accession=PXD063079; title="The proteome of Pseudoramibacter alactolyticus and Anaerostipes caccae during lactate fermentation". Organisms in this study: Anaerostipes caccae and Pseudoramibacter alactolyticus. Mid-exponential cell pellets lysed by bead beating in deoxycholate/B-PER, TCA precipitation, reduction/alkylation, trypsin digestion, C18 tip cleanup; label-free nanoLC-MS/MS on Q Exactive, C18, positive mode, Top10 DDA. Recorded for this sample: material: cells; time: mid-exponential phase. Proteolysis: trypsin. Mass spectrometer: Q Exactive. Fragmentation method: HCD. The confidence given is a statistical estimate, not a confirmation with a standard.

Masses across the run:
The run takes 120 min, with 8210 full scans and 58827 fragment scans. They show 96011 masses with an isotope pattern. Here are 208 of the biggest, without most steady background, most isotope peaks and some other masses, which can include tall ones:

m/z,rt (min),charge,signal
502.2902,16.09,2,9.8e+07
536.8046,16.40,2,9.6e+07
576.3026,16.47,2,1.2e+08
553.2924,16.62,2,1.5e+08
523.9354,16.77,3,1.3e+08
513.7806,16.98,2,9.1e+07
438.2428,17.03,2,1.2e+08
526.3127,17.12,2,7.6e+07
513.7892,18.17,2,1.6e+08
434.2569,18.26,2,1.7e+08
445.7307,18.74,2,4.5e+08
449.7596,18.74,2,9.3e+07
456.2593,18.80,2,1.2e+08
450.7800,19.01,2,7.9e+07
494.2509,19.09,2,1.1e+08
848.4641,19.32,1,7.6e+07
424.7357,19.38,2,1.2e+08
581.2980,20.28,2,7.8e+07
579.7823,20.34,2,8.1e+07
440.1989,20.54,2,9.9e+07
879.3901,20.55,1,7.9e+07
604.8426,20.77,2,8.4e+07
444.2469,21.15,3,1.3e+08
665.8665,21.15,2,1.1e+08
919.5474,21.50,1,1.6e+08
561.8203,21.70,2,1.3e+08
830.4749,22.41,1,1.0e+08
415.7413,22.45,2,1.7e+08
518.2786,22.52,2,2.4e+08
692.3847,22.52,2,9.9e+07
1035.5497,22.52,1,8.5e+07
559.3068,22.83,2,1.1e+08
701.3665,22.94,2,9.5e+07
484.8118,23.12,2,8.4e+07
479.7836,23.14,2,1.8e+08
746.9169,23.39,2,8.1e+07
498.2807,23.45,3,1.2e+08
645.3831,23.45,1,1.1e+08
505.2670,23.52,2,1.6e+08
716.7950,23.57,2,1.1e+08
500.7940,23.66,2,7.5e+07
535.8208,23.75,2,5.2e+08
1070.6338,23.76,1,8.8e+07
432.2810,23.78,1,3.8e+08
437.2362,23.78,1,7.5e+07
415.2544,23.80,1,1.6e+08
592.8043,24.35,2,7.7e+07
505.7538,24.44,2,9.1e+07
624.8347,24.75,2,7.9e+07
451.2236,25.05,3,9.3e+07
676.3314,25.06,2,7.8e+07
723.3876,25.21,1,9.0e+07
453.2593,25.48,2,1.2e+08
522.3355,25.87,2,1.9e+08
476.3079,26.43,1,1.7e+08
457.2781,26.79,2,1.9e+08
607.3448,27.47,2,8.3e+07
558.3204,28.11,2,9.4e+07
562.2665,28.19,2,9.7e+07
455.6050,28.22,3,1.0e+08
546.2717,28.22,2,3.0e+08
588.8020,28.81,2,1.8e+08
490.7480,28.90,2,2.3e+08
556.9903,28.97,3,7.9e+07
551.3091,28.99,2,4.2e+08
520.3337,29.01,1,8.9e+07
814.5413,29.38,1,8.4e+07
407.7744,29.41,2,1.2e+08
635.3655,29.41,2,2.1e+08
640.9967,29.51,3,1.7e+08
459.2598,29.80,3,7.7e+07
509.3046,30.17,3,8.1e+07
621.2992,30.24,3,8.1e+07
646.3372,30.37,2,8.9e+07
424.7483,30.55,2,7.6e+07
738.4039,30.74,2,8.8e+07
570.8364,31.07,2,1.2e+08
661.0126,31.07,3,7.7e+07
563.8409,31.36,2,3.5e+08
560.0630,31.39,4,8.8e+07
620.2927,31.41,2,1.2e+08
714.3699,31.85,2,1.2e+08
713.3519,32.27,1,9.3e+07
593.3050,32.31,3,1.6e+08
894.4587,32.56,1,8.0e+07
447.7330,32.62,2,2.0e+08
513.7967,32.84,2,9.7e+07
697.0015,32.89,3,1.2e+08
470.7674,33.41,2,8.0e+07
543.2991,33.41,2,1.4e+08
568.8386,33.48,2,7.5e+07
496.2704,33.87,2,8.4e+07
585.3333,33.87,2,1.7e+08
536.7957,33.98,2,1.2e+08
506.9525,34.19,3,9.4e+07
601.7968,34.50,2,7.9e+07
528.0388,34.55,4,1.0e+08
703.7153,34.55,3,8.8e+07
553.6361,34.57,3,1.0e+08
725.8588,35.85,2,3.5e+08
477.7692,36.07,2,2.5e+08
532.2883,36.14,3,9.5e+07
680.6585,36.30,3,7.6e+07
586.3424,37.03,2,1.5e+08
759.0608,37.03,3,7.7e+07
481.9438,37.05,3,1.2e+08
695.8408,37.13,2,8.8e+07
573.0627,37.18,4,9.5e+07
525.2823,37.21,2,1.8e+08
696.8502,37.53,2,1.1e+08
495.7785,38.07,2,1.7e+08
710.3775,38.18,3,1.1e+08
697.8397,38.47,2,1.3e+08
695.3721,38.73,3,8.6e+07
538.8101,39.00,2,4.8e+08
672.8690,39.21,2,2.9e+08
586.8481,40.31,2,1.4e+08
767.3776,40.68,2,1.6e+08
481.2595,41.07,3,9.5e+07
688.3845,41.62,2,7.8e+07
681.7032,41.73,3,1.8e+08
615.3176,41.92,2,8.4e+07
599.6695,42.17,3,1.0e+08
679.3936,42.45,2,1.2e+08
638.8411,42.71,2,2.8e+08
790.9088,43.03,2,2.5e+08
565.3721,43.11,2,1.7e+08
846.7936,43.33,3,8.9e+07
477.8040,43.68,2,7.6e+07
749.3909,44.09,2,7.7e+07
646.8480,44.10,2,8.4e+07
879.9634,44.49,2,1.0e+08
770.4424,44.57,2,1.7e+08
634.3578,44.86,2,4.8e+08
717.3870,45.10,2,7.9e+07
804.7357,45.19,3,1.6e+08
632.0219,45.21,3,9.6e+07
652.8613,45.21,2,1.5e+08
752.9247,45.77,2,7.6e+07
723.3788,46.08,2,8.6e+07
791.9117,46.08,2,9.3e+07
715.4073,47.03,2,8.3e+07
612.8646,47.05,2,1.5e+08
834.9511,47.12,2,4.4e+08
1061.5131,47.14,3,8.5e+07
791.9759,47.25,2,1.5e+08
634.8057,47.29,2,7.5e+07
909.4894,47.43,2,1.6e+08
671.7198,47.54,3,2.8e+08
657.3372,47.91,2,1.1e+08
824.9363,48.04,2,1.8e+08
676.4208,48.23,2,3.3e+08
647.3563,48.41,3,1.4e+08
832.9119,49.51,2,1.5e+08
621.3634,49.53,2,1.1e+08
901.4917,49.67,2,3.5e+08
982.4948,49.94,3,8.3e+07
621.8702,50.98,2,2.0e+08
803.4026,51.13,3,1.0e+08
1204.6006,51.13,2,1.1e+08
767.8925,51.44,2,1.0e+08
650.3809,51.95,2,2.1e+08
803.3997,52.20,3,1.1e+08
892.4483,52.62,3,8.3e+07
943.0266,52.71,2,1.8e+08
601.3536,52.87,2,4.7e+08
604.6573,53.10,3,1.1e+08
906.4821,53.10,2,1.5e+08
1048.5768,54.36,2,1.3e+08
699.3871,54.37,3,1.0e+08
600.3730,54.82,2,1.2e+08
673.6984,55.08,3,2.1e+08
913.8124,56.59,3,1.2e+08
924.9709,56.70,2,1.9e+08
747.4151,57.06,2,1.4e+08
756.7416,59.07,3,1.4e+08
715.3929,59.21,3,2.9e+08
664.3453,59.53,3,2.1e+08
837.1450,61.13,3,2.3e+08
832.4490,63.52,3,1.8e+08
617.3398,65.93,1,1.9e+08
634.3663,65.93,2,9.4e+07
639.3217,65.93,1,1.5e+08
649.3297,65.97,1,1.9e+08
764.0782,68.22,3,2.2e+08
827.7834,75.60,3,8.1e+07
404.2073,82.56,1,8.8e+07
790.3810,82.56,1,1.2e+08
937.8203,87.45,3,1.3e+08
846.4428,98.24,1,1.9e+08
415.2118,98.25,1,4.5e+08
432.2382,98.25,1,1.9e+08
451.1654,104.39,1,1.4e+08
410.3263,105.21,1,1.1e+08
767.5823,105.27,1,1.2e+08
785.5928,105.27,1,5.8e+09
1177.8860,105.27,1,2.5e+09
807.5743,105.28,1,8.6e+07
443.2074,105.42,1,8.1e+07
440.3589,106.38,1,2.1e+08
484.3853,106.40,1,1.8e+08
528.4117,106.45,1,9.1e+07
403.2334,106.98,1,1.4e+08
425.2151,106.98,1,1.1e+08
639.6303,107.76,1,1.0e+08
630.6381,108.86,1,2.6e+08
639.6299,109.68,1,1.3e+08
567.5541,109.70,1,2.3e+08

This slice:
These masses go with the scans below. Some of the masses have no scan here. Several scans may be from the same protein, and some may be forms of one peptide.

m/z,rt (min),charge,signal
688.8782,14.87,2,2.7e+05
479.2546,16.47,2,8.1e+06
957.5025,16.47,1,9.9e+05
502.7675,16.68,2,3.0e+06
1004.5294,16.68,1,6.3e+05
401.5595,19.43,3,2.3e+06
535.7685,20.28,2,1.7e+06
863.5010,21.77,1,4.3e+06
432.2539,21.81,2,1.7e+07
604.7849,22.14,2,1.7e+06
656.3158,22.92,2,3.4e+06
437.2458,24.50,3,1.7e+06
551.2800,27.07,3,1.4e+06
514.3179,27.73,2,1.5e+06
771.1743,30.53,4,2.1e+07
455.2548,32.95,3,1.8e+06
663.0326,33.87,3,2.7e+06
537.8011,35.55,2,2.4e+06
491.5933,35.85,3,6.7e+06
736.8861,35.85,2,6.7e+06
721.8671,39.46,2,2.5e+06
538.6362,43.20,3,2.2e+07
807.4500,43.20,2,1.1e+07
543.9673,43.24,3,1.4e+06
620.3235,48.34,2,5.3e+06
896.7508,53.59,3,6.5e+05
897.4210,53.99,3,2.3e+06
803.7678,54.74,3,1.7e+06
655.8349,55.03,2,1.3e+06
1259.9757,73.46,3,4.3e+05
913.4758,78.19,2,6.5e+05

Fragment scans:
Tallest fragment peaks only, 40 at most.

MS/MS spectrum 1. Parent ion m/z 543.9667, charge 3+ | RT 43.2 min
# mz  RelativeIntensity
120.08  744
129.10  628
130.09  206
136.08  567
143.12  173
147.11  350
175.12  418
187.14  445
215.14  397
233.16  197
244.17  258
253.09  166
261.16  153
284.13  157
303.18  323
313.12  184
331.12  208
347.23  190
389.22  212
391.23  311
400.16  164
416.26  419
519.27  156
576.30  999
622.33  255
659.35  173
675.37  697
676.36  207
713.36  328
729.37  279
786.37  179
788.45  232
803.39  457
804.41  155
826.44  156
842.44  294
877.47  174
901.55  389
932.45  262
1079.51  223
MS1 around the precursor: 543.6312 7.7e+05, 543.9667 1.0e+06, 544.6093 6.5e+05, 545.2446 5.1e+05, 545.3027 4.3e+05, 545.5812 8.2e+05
Fragment annotation: 120.08 = immonium F | 129.10 = y1-H2O | 130.09 = y1-NH3 | 147.11 = y1 | 187.14 = a2 | 215.14 = b2 | 331.12 = internal GGDT | 347.23 = y3 | 519.27 = y5 | 576.30 = y6 | 675.37 = y7 | 729.37 = b6 | 788.45 = y8 | 842.44 = b7 | 901.55 = y9
Best candidate: ITFDH[Oxidation]VLLVGGDTVK 0.70
From: Large ribosomal subunit protein bL21 (rplU, B0MCC4, Anaerostipes caccae), if the peptide is right

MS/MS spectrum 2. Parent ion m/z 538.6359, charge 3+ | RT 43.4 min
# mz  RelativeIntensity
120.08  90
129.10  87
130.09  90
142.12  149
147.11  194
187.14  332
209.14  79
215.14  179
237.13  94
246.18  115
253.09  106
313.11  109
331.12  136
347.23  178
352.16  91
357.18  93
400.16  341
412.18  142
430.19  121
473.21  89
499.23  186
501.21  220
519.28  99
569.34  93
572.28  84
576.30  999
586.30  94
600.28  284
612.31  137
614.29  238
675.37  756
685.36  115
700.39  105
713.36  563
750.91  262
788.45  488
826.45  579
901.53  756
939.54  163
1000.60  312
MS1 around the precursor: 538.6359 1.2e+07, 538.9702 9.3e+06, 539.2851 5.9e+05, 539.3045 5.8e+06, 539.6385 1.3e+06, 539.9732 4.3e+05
Fragment annotation: 120.08 = immonium F | 129.10 = y1-H2O | 130.09 = y1-NH3 | 147.11 = y1 | 187.14 = a2 | 209.14 = internal HV-CO | 215.14 = b2 | 237.13 = internal HV | 246.18 = y2 | 253.09 = internal DH | 331.12 = internal GGDT | 347.23 = y3 | 352.16 = internal DHV | 357.18 = b6(2+) | 400.16 = internal FDH | 499.23 = internal FDHV | 501.21 = internal TFDH | 519.28 = y5 | 569.34 = y11(2+) | 576.30 = y6 | 586.30 = a5 | 614.29 = b5 | 675.37 = y7 | 685.36 = a6 | 700.39 = y13(2+) | 713.36 = b6 | 750.91 = y14(2+) | 788.45 = y8 | 826.45 = b7 | 901.53 = y9 | 939.54 = b8 | 1000.60 = y10
Best candidate: ITFDHVLLVGGDTVK 0.99
From: Large ribosomal subunit protein bL21 (rplU, B0MCC4, Anaerostipes caccae)

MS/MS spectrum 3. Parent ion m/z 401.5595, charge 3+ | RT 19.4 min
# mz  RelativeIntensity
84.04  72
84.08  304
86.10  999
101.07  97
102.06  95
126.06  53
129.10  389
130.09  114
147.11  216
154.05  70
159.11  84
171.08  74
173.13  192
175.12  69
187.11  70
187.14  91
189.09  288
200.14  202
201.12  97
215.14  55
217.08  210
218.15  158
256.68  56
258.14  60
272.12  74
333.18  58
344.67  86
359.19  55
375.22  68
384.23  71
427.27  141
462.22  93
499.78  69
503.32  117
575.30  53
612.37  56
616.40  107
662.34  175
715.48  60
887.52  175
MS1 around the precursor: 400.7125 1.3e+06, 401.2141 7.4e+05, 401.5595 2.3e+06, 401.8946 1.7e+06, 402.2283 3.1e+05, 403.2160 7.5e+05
Fragment annotation: 84.04 = immonium E-H2O | 84.08 = immonium K-NH3 | 86.10 = immonium L/I | 102.06 = immonium E | 129.10 = y1-H2O | 130.09 = y1-NH3 | 147.11 = y1 | 159.11 = a2 | 187.11 = b2 | 258.14 = y2-H2O | 272.12 = internal GDV | 375.22 = y3 | 499.78 = y9-H2O(2+) | 503.32 = y4 | 616.40 = y5 | 715.48 = y6 | 887.52 = y8
Best candidate: VSEGDVIKVEK 0.99
From: Large ribosomal subunit protein bL21 (rplU, B0MCC4, Anaerostipes caccae)

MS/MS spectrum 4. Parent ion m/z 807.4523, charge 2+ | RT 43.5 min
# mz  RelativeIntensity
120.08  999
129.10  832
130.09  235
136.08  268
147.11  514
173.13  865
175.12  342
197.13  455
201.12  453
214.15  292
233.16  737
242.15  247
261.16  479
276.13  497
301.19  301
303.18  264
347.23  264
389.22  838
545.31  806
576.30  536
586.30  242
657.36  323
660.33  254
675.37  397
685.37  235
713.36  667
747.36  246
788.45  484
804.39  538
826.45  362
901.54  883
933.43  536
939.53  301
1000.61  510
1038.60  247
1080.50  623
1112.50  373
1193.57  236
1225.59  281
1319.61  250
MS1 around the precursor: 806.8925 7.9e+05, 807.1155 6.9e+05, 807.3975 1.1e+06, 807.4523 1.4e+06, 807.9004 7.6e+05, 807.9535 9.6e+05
Same neutral mass as scan 2, at another charge and at about the same time. Shared peaks include that scan's b8, y1, y3, y6, y7, y8, y9 and y10.
Fragment annotation: 120.08 = immonium F | 129.10 = y1-H2O | 130.09 = y1-NH3 | 147.11 = y1 | 197.13 = b2-H2O | 347.23 = y3 | 576.30 = y6 | 657.36 = y7-H2O | 675.37 = y7 | 685.37 = a6 | 713.36 = b6 | 788.45 = y8 | 826.45 = b7 | 901.54 = y9 | 939.53 = b8 | 1000.61 = y10 | 1038.60 = b9
Best candidate: ITFDHVLLVGGDTVK 0.99
From: Large ribosomal subunit protein bL21 (rplU, B0MCC4, Anaerostipes caccae)

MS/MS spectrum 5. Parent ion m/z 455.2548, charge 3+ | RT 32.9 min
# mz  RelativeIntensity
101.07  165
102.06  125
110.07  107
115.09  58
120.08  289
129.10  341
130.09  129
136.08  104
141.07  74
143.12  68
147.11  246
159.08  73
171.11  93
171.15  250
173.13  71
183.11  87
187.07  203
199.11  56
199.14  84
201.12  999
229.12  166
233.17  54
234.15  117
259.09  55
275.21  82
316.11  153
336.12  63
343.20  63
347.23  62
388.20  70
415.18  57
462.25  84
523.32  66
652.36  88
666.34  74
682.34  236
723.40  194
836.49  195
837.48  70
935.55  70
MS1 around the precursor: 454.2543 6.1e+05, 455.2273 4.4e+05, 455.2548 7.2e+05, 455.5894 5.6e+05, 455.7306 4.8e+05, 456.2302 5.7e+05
Fragment annotation: 102.06 = immonium E | 120.08 = immonium F | 129.10 = y1-H2O | 130.09 = y1-NH3 | 143.12 = a2 | 147.11 = y1 | 171.11 = b2 | 275.21 = y2 | 316.11 = internal GEE | 415.18 = internal GEEV | 523.32 = y4 | 652.36 = y5 | 723.40 = y6 | 836.49 = y7 | 935.55 = y8
Best candidate: IGEEVLAETFKK 0.99
From: Aspartate--tRNA(Asp/Asn) ligase (aspS, B0MED8, Anaerostipes caccae)

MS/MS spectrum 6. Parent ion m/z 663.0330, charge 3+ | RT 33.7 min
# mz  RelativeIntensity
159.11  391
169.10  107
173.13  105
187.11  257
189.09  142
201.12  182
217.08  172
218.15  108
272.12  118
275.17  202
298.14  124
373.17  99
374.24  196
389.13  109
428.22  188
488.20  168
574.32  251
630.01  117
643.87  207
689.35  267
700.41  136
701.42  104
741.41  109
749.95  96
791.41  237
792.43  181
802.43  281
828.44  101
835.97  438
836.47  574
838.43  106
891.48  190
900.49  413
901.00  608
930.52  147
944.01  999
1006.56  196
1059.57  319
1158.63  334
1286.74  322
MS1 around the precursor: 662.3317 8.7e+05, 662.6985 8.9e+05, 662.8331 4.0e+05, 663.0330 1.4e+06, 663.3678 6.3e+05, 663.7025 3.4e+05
Fragment annotation: 159.11 = a2 | 169.10 = b2-H2O | 187.11 = b2 | 189.09 = internal SE-CO | 201.12 = y2-NH3 | 217.08 = internal SE | 218.15 = y2 | 272.12 = internal GDV | 275.17 = y3 | 298.14 = b3-H2O | 373.17 = b4 | 374.24 = y4 | 389.13 = internal SEGD | 488.20 = b5 | 574.32 = y6 | 643.87 = y12(2+) | 689.35 = y7 | 700.41 = y13(2+) | 749.95 = y14(2+) | 802.43 = y8 | 828.44 = b8 | 835.97 = y16(2+) | 836.47 = y16(2+)+i | 891.48 = y17-H2O(2+) | 900.49 = y17(2+) | 901.00 = y17(2+)+i | 930.52 = y9 | 944.01 = y18(2+) | 1059.57 = y10 | 1158.63 = y11 | 1286.74 = y12
Best candidate: VSEGDVIKVEKLDAEVGAK with an M+1 precursor 0.99
From: Large ribosomal subunit protein bL21 (rplU, B0MCC4, Anaerostipes caccae)

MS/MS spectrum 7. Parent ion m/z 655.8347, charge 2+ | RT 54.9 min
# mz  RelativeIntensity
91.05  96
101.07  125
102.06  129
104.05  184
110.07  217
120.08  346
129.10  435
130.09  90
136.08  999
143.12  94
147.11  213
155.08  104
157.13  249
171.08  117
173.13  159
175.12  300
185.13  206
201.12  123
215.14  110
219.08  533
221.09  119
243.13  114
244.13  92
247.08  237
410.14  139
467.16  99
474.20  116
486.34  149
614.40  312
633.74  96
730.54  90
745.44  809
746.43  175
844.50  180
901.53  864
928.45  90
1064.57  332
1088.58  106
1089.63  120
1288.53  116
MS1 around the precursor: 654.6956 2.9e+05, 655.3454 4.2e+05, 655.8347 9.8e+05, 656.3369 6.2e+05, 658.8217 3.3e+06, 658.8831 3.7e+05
Fragment annotation: 101.07 = immonium Q | 104.05 = immonium M | 136.08 = immonium Y | 175.12 = y1 | 219.08 = a2 | 221.09 = internal YG | 247.08 = b2 | 410.14 = b3 | 467.16 = b4 | 486.34 = y4 | 614.40 = y5 | 745.44 = y6 | 844.50 = y7 | 901.53 = y8
Best candidate: DMYGVMQVVLR 0.99
From: Aspartate--tRNA(Asp/Asn) ligase (aspS, B0MED8, Anaerostipes caccae)

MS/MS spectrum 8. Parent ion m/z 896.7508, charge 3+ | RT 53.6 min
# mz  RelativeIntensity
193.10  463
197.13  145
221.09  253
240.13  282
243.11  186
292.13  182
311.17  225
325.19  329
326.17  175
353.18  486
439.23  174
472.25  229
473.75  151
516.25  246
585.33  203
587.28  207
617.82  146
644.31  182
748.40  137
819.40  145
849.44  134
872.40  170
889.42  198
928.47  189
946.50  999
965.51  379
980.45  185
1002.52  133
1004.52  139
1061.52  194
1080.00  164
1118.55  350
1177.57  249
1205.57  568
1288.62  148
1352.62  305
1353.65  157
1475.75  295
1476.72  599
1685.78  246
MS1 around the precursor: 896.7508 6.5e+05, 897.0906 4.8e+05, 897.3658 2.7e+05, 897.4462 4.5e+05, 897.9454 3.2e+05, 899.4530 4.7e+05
Fragment annotation: 193.10 = a2 | 197.13 = internal PV | 221.09 = b2 | 243.11 = internal NQ | 311.17 = internal NPV | 472.25 = y4 | 473.75 = y8(2+) | 585.33 = y5 | 748.40 = y6 | 849.44 = y7 | 928.47 = y8-H2O | 946.50 = y8 | 1061.52 = y9 | 1118.55 = y10 | 1177.57 = y21(2+) | 1205.57 = y11 | 1288.62 = y12-CH4SO | 1352.62 = y12 | 1685.78 = y15
Best candidate: GYNPVNQMVGYIM[Oxidation]SGDPTYITSHK 0.98
From: Uncharacterized protein (ANACAC_01783, B0MDZ0, Anaerostipes caccae)

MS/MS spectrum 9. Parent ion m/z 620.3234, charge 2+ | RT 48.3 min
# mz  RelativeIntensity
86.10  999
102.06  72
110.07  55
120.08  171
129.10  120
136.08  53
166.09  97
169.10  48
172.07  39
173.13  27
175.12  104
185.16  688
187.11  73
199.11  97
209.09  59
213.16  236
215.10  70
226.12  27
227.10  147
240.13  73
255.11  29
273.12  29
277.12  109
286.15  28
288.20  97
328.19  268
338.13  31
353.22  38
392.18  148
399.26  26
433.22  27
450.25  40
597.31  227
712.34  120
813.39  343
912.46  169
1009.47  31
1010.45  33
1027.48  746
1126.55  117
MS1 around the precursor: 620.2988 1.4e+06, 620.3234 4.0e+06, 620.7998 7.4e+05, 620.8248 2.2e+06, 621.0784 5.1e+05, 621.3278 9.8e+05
Fragment annotation: 86.10 = immonium L/I | 120.08 = immonium F | 175.12 = y1 | 185.16 = a2 | 187.11 = internal VD-CO | 213.16 = b2 | 215.10 = internal VD | 286.15 = y2-NH3 | 328.19 = b3 | 433.22 = y3-NH3 | 450.25 = y3 | 597.31 = y4 | 712.34 = y5 | 813.39 = y6 | 912.46 = y7 | 1009.47 = y8-H2O | 1010.45 = y8-NH3 | 1027.48 = y8 | 1126.55 = y9
Best candidate: IVDVTDFFQR 0.99
From: Aspartate--tRNA(Asp/Asn) ligase (aspS, B0MED8, Anaerostipes caccae)

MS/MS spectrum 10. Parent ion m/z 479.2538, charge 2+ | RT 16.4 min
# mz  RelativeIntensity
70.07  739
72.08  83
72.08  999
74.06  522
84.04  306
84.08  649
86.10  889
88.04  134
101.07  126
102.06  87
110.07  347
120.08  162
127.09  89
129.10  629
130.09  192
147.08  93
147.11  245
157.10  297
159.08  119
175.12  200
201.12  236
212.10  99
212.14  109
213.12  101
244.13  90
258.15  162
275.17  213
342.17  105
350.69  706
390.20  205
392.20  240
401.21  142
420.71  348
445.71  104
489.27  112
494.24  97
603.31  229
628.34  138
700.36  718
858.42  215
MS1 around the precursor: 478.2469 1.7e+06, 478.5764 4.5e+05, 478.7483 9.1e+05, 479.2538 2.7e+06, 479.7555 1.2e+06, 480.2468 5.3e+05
Fragment annotation: 70.07 = immonium P | 72.08 = immonium V | 74.06 = immonium T | 84.08 = immonium K-NH3 | 88.04 = immonium D | 129.10 = a2 | 130.09 = y1-NH3 | 147.11 = y1 | 157.10 = b2 | 159.08 = internal GT | 201.12 = y2-NH3 | 212.10 = internal PN | 258.15 = b3 | 275.17 = y3 | 342.17 = y7-NH3(2+) | 350.69 = y7(2+) | 390.20 = y4 | 392.20 = y8-H2O(2+) | 401.21 = y8(2+) | 420.71 = y9-H2O(2+) | 489.27 = y5 | 603.31 = y6 | 700.36 = y7 | 858.42 = y9
Best candidate: VGTPNVDGAK 0.99
From: Large ribosomal subunit protein bL21 (rplU, B0MCC4, Anaerostipes caccae)

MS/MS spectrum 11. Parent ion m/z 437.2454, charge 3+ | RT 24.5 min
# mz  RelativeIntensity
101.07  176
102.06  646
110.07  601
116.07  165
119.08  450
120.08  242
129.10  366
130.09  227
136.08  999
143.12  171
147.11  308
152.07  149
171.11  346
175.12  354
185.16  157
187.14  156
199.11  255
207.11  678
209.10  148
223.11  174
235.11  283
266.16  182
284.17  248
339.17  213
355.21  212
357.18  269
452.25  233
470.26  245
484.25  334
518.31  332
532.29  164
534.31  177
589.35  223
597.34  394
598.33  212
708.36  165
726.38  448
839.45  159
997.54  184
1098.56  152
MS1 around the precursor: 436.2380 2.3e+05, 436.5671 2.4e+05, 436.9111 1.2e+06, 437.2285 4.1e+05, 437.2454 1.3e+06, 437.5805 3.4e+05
Fragment annotation: 102.06 = immonium E | 110.07 = immonium H | 129.10 = y1-H2O | 130.09 = y1-NH3 | 147.11 = y1 | 266.16 = y2-H2O | 284.17 = y2 | 355.21 = y3 | 357.18 = internal PTGT | 452.25 = b5-H2O | 470.26 = b5 | 484.25 = y4 | 597.34 = y5 | 708.36 = y6-H2O | 726.38 = y6 | 839.45 = y7 | 997.54 = y9
Best candidate: IPTGTIELEAHK with an M+1 precursor 0.99
From: Aspartate--tRNA(Asp/Asn) ligase (aspS, B0MED8, Anaerostipes caccae)

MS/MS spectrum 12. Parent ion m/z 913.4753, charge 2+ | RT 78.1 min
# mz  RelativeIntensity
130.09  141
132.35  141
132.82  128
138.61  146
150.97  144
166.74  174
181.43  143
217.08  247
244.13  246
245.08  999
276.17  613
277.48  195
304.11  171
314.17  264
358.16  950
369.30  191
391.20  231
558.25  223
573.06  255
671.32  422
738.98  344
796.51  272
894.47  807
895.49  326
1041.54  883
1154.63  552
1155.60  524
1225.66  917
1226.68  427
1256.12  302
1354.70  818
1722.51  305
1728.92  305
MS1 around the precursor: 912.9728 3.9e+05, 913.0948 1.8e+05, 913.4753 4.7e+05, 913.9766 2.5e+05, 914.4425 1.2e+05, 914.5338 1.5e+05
Fragment annotation: 217.08 = a2 | 245.08 = b2 | 276.17 = y2 | 314.17 = internal IEA | 358.16 = b3 | 391.20 = y3 | 671.32 = b6 | 894.47 = y7 | 1041.54 = y8 | 1154.63 = y9 | 1225.66 = y10 | 1354.70 = y11
Best candidate: DEIIEALFLNYIDTR with an M+1 precursor 0.99
From: Uncharacterized protein (ANACAC_01783, B0MDZ0, Anaerostipes caccae)

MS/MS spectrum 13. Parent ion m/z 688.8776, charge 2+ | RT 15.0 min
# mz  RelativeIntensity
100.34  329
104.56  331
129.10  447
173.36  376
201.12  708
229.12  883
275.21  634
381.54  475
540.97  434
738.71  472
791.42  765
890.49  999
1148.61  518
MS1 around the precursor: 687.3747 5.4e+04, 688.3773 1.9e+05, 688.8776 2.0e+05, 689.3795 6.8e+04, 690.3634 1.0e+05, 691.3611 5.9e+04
Fragment annotation: 129.10 = y1-H2O | 201.12 = a2 | 229.12 = b2 | 275.21 = y2 | 791.42 = y7 | 890.49 = y8
Best candidate: VEASVVSEGKDKK with an M+1 precursor 0.90
From: Large ribosomal subunit protein bL21 (rplU, B0MCC4, Anaerostipes caccae)

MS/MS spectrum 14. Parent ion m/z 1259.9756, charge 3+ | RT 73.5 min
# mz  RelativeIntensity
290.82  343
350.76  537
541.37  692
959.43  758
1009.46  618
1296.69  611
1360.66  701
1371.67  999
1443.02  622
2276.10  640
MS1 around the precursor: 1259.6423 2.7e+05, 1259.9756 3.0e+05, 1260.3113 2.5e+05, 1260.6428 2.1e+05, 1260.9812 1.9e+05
Fragment annotation: 541.37 = y5 | 959.43 = b9 | 1296.69 = y16-CH4SO | 1360.66 = y16 | 1371.67 = b13
Best candidate: SAEESRDAIAEVIQGTDLLFVTAGM[Oxidation]GGGTGSGAAPIIAK with an M+1 precursor 0.60
From: Cell division protein FtsZ (ftsZ, E6MGC4, Pseudoramibacter alactolyticus), if the peptide is right

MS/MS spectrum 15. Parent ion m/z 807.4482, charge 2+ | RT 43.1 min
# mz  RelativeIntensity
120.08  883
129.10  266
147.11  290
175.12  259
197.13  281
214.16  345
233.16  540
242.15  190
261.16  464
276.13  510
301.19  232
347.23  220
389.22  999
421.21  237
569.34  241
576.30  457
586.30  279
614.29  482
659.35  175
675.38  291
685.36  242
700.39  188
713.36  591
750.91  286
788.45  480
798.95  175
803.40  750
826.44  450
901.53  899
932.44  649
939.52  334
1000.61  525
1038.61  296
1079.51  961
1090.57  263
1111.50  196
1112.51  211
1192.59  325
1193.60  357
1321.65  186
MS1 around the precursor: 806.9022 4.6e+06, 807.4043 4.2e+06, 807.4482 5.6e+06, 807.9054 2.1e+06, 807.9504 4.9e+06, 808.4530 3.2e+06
The same neutral mass as scan 2, at another charge and at about the same time. Recurring here: scan 2's y6, y7, y8, y9, y10, y11(2+), y13(2+) and y14(2+).
Fragment annotation: 120.08 = immonium F | 129.10 = y1-H2O | 147.11 = y1 | 197.13 = b2-H2O | 347.23 = y3 | 569.34 = y11(2+) | 576.30 = y6 | 586.30 = a5 | 614.29 = b5 | 675.38 = y7 | 700.39 = y13(2+) | 713.36 = b6 | 750.91 = y14(2+) | 788.45 = y8 | 798.95 = precursor-NH3(2+) | 826.44 = b7 | 901.53 = y9 | 939.52 = b8 | 1000.61 = y10 | 1038.61 = b9
Best candidate: ITFDHVLLVGGDTVK 0.99
From: Large ribosomal subunit protein bL21 (rplU, B0MCC4, Anaerostipes caccae)

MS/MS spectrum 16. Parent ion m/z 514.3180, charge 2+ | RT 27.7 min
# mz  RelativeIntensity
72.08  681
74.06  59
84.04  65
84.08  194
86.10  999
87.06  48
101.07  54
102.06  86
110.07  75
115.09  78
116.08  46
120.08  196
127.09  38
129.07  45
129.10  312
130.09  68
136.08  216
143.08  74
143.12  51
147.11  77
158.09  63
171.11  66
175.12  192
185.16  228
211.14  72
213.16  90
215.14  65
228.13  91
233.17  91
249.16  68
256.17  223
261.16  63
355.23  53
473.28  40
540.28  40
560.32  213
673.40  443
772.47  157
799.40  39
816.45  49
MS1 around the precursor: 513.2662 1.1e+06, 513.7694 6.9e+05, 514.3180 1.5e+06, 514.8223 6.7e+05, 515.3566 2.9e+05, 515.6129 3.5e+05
Fragment annotation: 72.08 = immonium V | 84.04 = immonium Q-NH3 | 86.10 = immonium L/I | 101.07 = immonium Q | 115.09 = a2 | 143.08 = b2 | 143.12 = internal AV-CO | 158.09 = y1-NH3 | 171.11 = internal AV | 175.12 = y1 | 185.16 = internal LV-CO | 213.16 = internal LV | 256.17 = b3 | 355.23 = b4 | 473.28 = y4 | 560.32 = y5 | 673.40 = y6 | 772.47 = y7
Best candidate: AALVLSQAVR 0.99
From: Pantothenate synthetase (panC, B0MHZ8, Anaerostipes caccae)

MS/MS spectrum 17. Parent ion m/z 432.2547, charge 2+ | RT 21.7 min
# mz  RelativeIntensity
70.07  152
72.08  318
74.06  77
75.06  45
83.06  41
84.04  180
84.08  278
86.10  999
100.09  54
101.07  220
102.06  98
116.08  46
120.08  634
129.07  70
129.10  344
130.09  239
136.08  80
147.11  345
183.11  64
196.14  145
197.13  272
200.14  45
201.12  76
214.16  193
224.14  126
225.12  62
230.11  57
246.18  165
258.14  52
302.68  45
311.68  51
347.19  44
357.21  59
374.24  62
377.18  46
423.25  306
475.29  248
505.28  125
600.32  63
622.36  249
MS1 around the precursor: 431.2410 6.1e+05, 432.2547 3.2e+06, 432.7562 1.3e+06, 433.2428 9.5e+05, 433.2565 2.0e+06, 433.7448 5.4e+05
Fragment annotation: 72.08 = immonium V | 74.06 = immonium T | 84.04 = immonium Q-NH3 | 84.08 = immonium K-NH3 | 86.10 = immonium L/I | 101.07 = a1 | 120.08 = immonium F | 129.10 = y1-H2O | 130.09 = y1-NH3 | 147.11 = y1 | 214.16 = a2 | 224.14 = b2-H2O | 225.12 = b2-NH3 | 230.11 = internal TQ | 246.18 = y2 | 302.68 = y5-H2O(2+) | 311.68 = y5(2+) | 357.21 = y3-NH3 | 374.24 = y3 | 377.18 = internal FTQ | 423.25 = precursor-H2O(2+) | 475.29 = y4 | 600.32 = b5-H2O | 622.36 = y5
Best candidate: QLFTQVK 0.99
From: Large ribosomal subunit protein bL21 (rplU, B0MCC4, Anaerostipes caccae)

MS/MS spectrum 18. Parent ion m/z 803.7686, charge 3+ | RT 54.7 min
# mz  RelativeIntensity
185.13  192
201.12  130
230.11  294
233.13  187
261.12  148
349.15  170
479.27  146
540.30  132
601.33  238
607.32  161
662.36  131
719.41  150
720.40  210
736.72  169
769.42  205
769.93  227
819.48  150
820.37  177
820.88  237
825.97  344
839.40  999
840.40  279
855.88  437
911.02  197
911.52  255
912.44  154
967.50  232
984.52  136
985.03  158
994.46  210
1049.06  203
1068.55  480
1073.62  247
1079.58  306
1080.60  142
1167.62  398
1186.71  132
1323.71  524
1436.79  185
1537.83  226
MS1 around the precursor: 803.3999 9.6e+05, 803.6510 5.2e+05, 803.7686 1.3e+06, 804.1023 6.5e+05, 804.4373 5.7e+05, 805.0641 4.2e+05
Fragment annotation: 185.13 = b2 | 201.12 = internal VT | 662.36 = y12(2+) | 769.42 = y14(2+) | 825.97 = y15(2+) | 839.40 = y7 | 911.02 = y17(2+) | 911.52 = y17(2+)+i | 967.50 = y8 | 984.52 = y18(2+) | 1049.06 = y19(2+) | 1068.55 = y9 | 1167.62 = y10 | 1323.71 = y12 | 1436.79 = y13 | 1537.83 = y14
Best candidate: IAQEM[Oxidation]GILTIGVVTKPFSFEGR 0.99
From: Cell division protein FtsZ (ftsZ, E6MGC4, Pseudoramibacter alactolyticus)

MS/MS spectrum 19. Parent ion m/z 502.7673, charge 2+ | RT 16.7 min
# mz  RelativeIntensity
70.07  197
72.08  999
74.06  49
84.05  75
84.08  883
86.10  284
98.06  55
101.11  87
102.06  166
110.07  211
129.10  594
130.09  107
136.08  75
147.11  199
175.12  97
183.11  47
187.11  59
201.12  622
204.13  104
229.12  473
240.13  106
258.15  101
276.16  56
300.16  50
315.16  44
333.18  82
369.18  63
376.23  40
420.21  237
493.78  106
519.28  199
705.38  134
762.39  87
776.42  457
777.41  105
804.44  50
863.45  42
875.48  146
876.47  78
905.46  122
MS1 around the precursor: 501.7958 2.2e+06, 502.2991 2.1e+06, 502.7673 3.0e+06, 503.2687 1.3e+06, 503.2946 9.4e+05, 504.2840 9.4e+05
Fragment annotation: 72.08 = immonium V | 84.05 = immonium E-H2O | 84.08 = immonium K-NH3 | 101.11 = immonium K | 102.06 = immonium E | 129.10 = y1-H2O | 130.09 = y1-NH3 | 147.11 = y1 | 187.11 = y2-NH3 | 201.12 = a2 | 204.13 = y2 | 229.12 = b2 | 240.13 = internal ASV-H2O | 258.15 = internal ASV | 300.16 = b3 | 315.16 = y3-H2O | 333.18 = y3 | 369.18 = b4-H2O | 420.21 = y4 | 519.28 = y5 | 705.38 = y7 | 776.42 = y8 | 905.46 = y9
Best candidate: VEASVVSEGK 0.99
From: Large ribosomal subunit protein bL21 (rplU, B0MCC4, Anaerostipes caccae)

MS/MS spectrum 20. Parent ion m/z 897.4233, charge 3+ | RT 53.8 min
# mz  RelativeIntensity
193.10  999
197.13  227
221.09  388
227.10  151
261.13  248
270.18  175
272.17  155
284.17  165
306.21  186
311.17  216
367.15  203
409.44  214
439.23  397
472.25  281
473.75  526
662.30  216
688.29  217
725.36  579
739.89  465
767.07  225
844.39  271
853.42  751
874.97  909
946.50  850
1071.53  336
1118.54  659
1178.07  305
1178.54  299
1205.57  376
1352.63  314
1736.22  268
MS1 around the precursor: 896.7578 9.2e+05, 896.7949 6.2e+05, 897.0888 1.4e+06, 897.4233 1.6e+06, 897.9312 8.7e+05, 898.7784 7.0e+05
Fragment annotation: 193.10 = a2 | 197.13 = internal PV | 221.09 = b2 | 284.17 = y2 | 311.17 = internal NPV | 439.23 = internal PVNQ | 472.25 = y4 | 473.75 = y8(2+) | 725.36 = y13(2+) | 946.50 = y8 | 1118.54 = y10 | 1205.57 = y11 | 1352.63 = b12
Best candidate: GYNPVNQM[Oxidation]VGYIMSGDPTYITSHK with an M+2 precursor 0.50; else GYNPVNQMVGYIM[Oxidation]SGDPTYITSHK with an M+2 precursor 0.35
From: Uncharacterized protein (ANACAC_01783, B0MDZ0, Anaerostipes caccae)

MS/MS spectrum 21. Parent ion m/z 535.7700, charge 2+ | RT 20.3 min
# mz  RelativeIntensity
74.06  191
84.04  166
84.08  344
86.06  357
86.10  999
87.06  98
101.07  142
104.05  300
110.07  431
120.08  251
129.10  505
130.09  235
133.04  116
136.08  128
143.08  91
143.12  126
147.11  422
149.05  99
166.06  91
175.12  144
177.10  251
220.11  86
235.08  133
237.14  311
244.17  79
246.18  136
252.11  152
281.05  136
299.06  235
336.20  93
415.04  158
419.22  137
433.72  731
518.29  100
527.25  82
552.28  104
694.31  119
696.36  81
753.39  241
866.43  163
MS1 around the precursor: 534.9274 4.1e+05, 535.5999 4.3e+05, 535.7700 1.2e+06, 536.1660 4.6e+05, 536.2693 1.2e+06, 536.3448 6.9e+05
Fragment annotation: 84.08 = immonium K-NH3 | 86.10 = immonium L/I | 87.06 = a1 | 104.05 = immonium M | 110.07 = immonium H | 129.10 = y1-H2O | 130.09 = y1-NH3 | 147.11 = y1 | 235.08 = b2-NH3 | 246.18 = y2 | 252.11 = b2 | 527.25 = precursor-NH3(2+) | 694.31 = b6
Best candidate: NHDLDVMVK 0.98
From: Aspartate--tRNA(Asp/Asn) ligase (aspS, B0MED8, Anaerostipes caccae)

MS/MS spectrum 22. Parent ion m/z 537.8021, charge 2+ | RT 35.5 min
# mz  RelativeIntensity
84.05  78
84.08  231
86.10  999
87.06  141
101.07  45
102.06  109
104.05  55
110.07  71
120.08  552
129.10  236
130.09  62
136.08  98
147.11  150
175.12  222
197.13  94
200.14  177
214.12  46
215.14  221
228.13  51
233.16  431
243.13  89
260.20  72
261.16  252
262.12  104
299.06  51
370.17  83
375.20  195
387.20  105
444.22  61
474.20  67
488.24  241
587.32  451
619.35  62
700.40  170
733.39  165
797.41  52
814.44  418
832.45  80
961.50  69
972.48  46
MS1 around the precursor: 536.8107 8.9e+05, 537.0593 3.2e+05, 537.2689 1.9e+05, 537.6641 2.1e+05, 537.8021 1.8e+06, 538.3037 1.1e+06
Fragment annotation: 86.10 = immonium L/I | 87.06 = immonium N | 120.08 = immonium F | 175.12 = y1 | 200.14 = internal NI-CO | 228.13 = internal NI | 233.16 = a2 | 261.16 = b2 | 262.12 = internal FN | 370.17 = y3-NH3 | 375.20 = b3 | 387.20 = y3 | 488.24 = y4 | 587.32 = y5 | 700.40 = y6 | 797.41 = y7-NH3 | 814.44 = y7 | 961.50 = y8
Best candidate: LFNIVTPDR 0.99
From: Pantothenate synthetase (panC, B0MHZ8, Anaerostipes caccae)

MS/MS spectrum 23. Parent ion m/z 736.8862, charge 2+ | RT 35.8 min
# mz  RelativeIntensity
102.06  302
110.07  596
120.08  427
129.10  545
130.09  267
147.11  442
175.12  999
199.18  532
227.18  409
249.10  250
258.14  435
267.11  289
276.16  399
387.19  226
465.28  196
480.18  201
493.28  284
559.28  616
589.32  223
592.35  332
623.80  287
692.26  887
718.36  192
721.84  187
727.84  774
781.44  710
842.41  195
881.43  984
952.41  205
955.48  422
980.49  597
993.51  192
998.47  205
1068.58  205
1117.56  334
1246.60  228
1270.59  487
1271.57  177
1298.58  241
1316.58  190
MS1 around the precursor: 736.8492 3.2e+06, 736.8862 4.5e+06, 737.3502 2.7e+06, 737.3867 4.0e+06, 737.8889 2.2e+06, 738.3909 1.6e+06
Fragment annotation: 102.06 = immonium E | 110.07 = immonium H | 129.10 = y1-H2O | 130.09 = y1-NH3 | 147.11 = y1 | 199.18 = a2 | 227.18 = b2 | 249.10 = internal EH-H2O | 258.14 = y2-H2O | 267.11 = internal EH | 276.16 = y2 | 387.19 = y3-H2O | 465.28 = a4 | 493.28 = b4 | 559.28 = y9(2+) | 589.32 = y5 | 592.35 = b5 | 623.80 = y10(2+) | 718.36 = y6 | 881.43 = y7 | 955.48 = b8 | 980.49 = y8 | 1068.58 = b9 | 1117.56 = y9 | 1246.60 = y10
Best candidate: ILEHVYEALEEK 0.99
From: Uncharacterized protein (ANACAC_01783, B0MDZ0, Anaerostipes caccae)

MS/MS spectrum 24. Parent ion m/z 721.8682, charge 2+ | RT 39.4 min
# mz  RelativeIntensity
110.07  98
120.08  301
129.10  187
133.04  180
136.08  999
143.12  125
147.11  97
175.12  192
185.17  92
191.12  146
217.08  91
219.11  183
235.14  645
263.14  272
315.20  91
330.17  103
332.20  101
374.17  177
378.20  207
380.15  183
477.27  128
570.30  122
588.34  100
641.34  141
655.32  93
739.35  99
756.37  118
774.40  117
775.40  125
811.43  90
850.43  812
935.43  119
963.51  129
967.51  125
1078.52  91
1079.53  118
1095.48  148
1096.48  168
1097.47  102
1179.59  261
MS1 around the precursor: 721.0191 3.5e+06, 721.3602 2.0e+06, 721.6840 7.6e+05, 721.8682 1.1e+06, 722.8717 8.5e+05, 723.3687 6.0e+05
Fragment annotation: 120.08 = immonium F | 129.10 = y1-H2O | 136.08 = immonium Y | 147.11 = y1 | 217.08 = internal TD | 235.14 = a2 | 263.14 = b2 | 330.17 = internal TDL | 374.17 = internal PFE | 378.20 = y4 | 380.15 = internal YTD | 477.27 = y5 | 850.43 = y8 | 963.51 = y9 | 1179.59 = y11
Best candidate: VYTDLPFEVSGSK with an M+1 precursor 0.99
From: Aspartate--tRNA(Asp/Asn) ligase (aspS, B0MED8, Anaerostipes caccae)

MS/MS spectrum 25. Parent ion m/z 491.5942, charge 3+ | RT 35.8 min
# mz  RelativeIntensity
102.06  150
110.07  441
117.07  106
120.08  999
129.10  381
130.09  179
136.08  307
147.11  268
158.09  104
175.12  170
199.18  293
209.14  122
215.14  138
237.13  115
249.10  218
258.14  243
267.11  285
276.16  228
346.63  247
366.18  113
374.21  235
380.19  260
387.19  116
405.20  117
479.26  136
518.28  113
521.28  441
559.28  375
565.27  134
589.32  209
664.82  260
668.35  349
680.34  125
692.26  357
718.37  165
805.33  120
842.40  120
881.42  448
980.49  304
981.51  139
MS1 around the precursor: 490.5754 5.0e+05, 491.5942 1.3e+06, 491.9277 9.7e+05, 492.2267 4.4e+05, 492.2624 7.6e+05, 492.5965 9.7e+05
The same neutral mass as scan 23, at another charge and at about the same time. The peaks in common include that scan's y1, y2, y5, y6, y7, y8 and y9(2+).
Fragment annotation: 102.06 = immonium E | 110.07 = immonium H | 129.10 = y1-H2O | 130.09 = y1-NH3 | 136.08 = immonium Y | 147.11 = y1 | 199.18 = a2 | 209.14 = internal HV-CO | 237.13 = internal HV | 249.10 = internal EH-H2O | 258.14 = y2-H2O | 267.11 = internal EH | 276.16 = y2 | 366.18 = internal EHV | 380.19 = internal LEH | 387.19 = y3-H2O | 405.20 = y3 | 479.26 = internal LEHV | 518.28 = y4 | 559.28 = y9(2+) | 589.32 = y5 | 680.34 = y11(2+) | 718.37 = y6 | 881.42 = y7 | 980.49 = y8
Best candidate: ILEHVYEALEEK 0.99
From: Uncharacterized protein (ANACAC_01783, B0MDZ0, Anaerostipes caccae)

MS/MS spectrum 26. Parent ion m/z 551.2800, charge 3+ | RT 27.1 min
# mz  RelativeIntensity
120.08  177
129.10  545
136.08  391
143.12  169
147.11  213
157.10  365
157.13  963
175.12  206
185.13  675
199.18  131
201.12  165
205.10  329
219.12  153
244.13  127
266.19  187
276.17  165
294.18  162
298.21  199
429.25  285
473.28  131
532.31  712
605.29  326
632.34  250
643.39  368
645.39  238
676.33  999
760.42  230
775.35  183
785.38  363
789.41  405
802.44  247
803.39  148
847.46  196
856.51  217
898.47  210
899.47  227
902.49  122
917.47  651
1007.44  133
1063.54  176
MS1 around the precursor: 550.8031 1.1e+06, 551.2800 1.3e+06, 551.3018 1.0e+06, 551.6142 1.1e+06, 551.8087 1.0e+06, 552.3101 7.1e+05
Fragment annotation: 129.10 = y1-H2O | 147.11 = y1 | 205.10 = a2 | 532.31 = y5 | 645.39 = y6 | 676.33 = b6 | 760.42 = y7 | 847.46 = y8 | 1007.44 = b9 | 1063.54 = y10
Best candidate: TMDKISESDIGSQLK 0.99
From: Aspartate--tRNA(Asp/Asn) ligase (aspS, B0MED8, Anaerostipes caccae)

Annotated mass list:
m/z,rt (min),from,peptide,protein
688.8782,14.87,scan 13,VEASVVSEGKDKK with an M+1 precursor,rplU
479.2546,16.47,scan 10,VGTPNVDGAK,rplU
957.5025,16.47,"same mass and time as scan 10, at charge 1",VGTPNVDGAK,rplU
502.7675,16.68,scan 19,VEASVVSEGK,rplU
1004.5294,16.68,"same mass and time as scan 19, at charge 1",VEASVVSEGK,rplU
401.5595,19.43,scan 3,VSEGDVIKVEK,rplU
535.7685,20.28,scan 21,NHDLDVMVK,aspS
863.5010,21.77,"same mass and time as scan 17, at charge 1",QLFTQVK,rplU
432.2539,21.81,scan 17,QLFTQVK,rplU
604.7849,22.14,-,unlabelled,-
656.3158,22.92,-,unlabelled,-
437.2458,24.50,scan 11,IPTGTIELEAHK with an M+1 precursor,aspS
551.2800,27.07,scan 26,TMDKISESDIGSQLK,aspS
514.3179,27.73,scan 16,AALVLSQAVR,panC
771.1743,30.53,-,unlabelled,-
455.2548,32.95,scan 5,IGEEVLAETFKK,aspS
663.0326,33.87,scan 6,VSEGDVIKVEKLDAEVGAK with an M+1 precursor,rplU
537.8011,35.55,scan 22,LFNIVTPDR,panC
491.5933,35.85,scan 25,ILEHVYEALEEK,Uncharacterized protein (B0MDZ0)
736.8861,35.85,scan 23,ILEHVYEALEEK,Uncharacterized protein (B0MDZ0)
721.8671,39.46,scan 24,VYTDLPFEVSGSK with an M+1 precursor,aspS
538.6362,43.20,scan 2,ITFDHVLLVGGDTVK,rplU
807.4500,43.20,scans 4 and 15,ITFDHVLLVGGDTVK,rplU
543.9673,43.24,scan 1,ITFDH[Oxidation]VLLVGGDTVK (uncertain),"rplU, if the peptide is right"
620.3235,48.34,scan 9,IVDVTDFFQR,aspS
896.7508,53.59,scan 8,GYNPVNQMVGYIM[Oxidation]SGDPTYITSHK,Uncharacterized protein (B0MDZ0)
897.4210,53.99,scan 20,GYNPVNQM[Oxidation]VGYIMSGDPTYITSHK with an M+2 precursor (site uncertain),Uncharacterized protein (B0MDZ0)
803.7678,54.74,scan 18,IAQEM[Oxidation]GILTIGVVTKPFSFEGR,ftsZ
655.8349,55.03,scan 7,DMYGVMQVVLR,aspS
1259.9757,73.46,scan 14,SAEESRDAIAEVIQGTDLLFVTAGM[Oxidation]GGGTGSGAAPIIAK with an M+1 precursor (uncertain),"ftsZ, if the peptide is right"
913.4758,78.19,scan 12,DEIIEALFLNYIDTR with an M+1 precursor,Uncharacterized protein (B0MDZ0)

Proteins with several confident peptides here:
- Scans 2, 3, 4, 6, 10, 13, 15, 17 and 19: 7 peptides of Large ribosomal subunit protein bL21 (rplU, B0MCC4, Anaerostipes caccae). These scans cover residues 14-70 and 90-96 of its 102 residues. Scan 1 may belong here too.
- Scans 5, 7, 9, 11, 21, 24 and 26: 7 peptides of Aspartate--tRNA(Asp/Asn) ligase (aspS, B0MED8, Anaerostipes caccae). These scans cover residues 17-31, 52-62, 94-105, 112-124, 258-269, 307-316 and 494-502 of its 589 residues.
- Scans 8, 12, 20, 23 and 25: 3 peptides of Uncharacterized protein (ANACAC_01783, B0MDZ0, Anaerostipes caccae). These scans cover residues 21-56 and 68-82 of its 84 residues.
- Scans 16 and 22: 2 peptides of Pantothenate synthetase (panC, B0MHZ8, Anaerostipes caccae). These scans cover residues 135-143 and 198-207 of its 278 residues.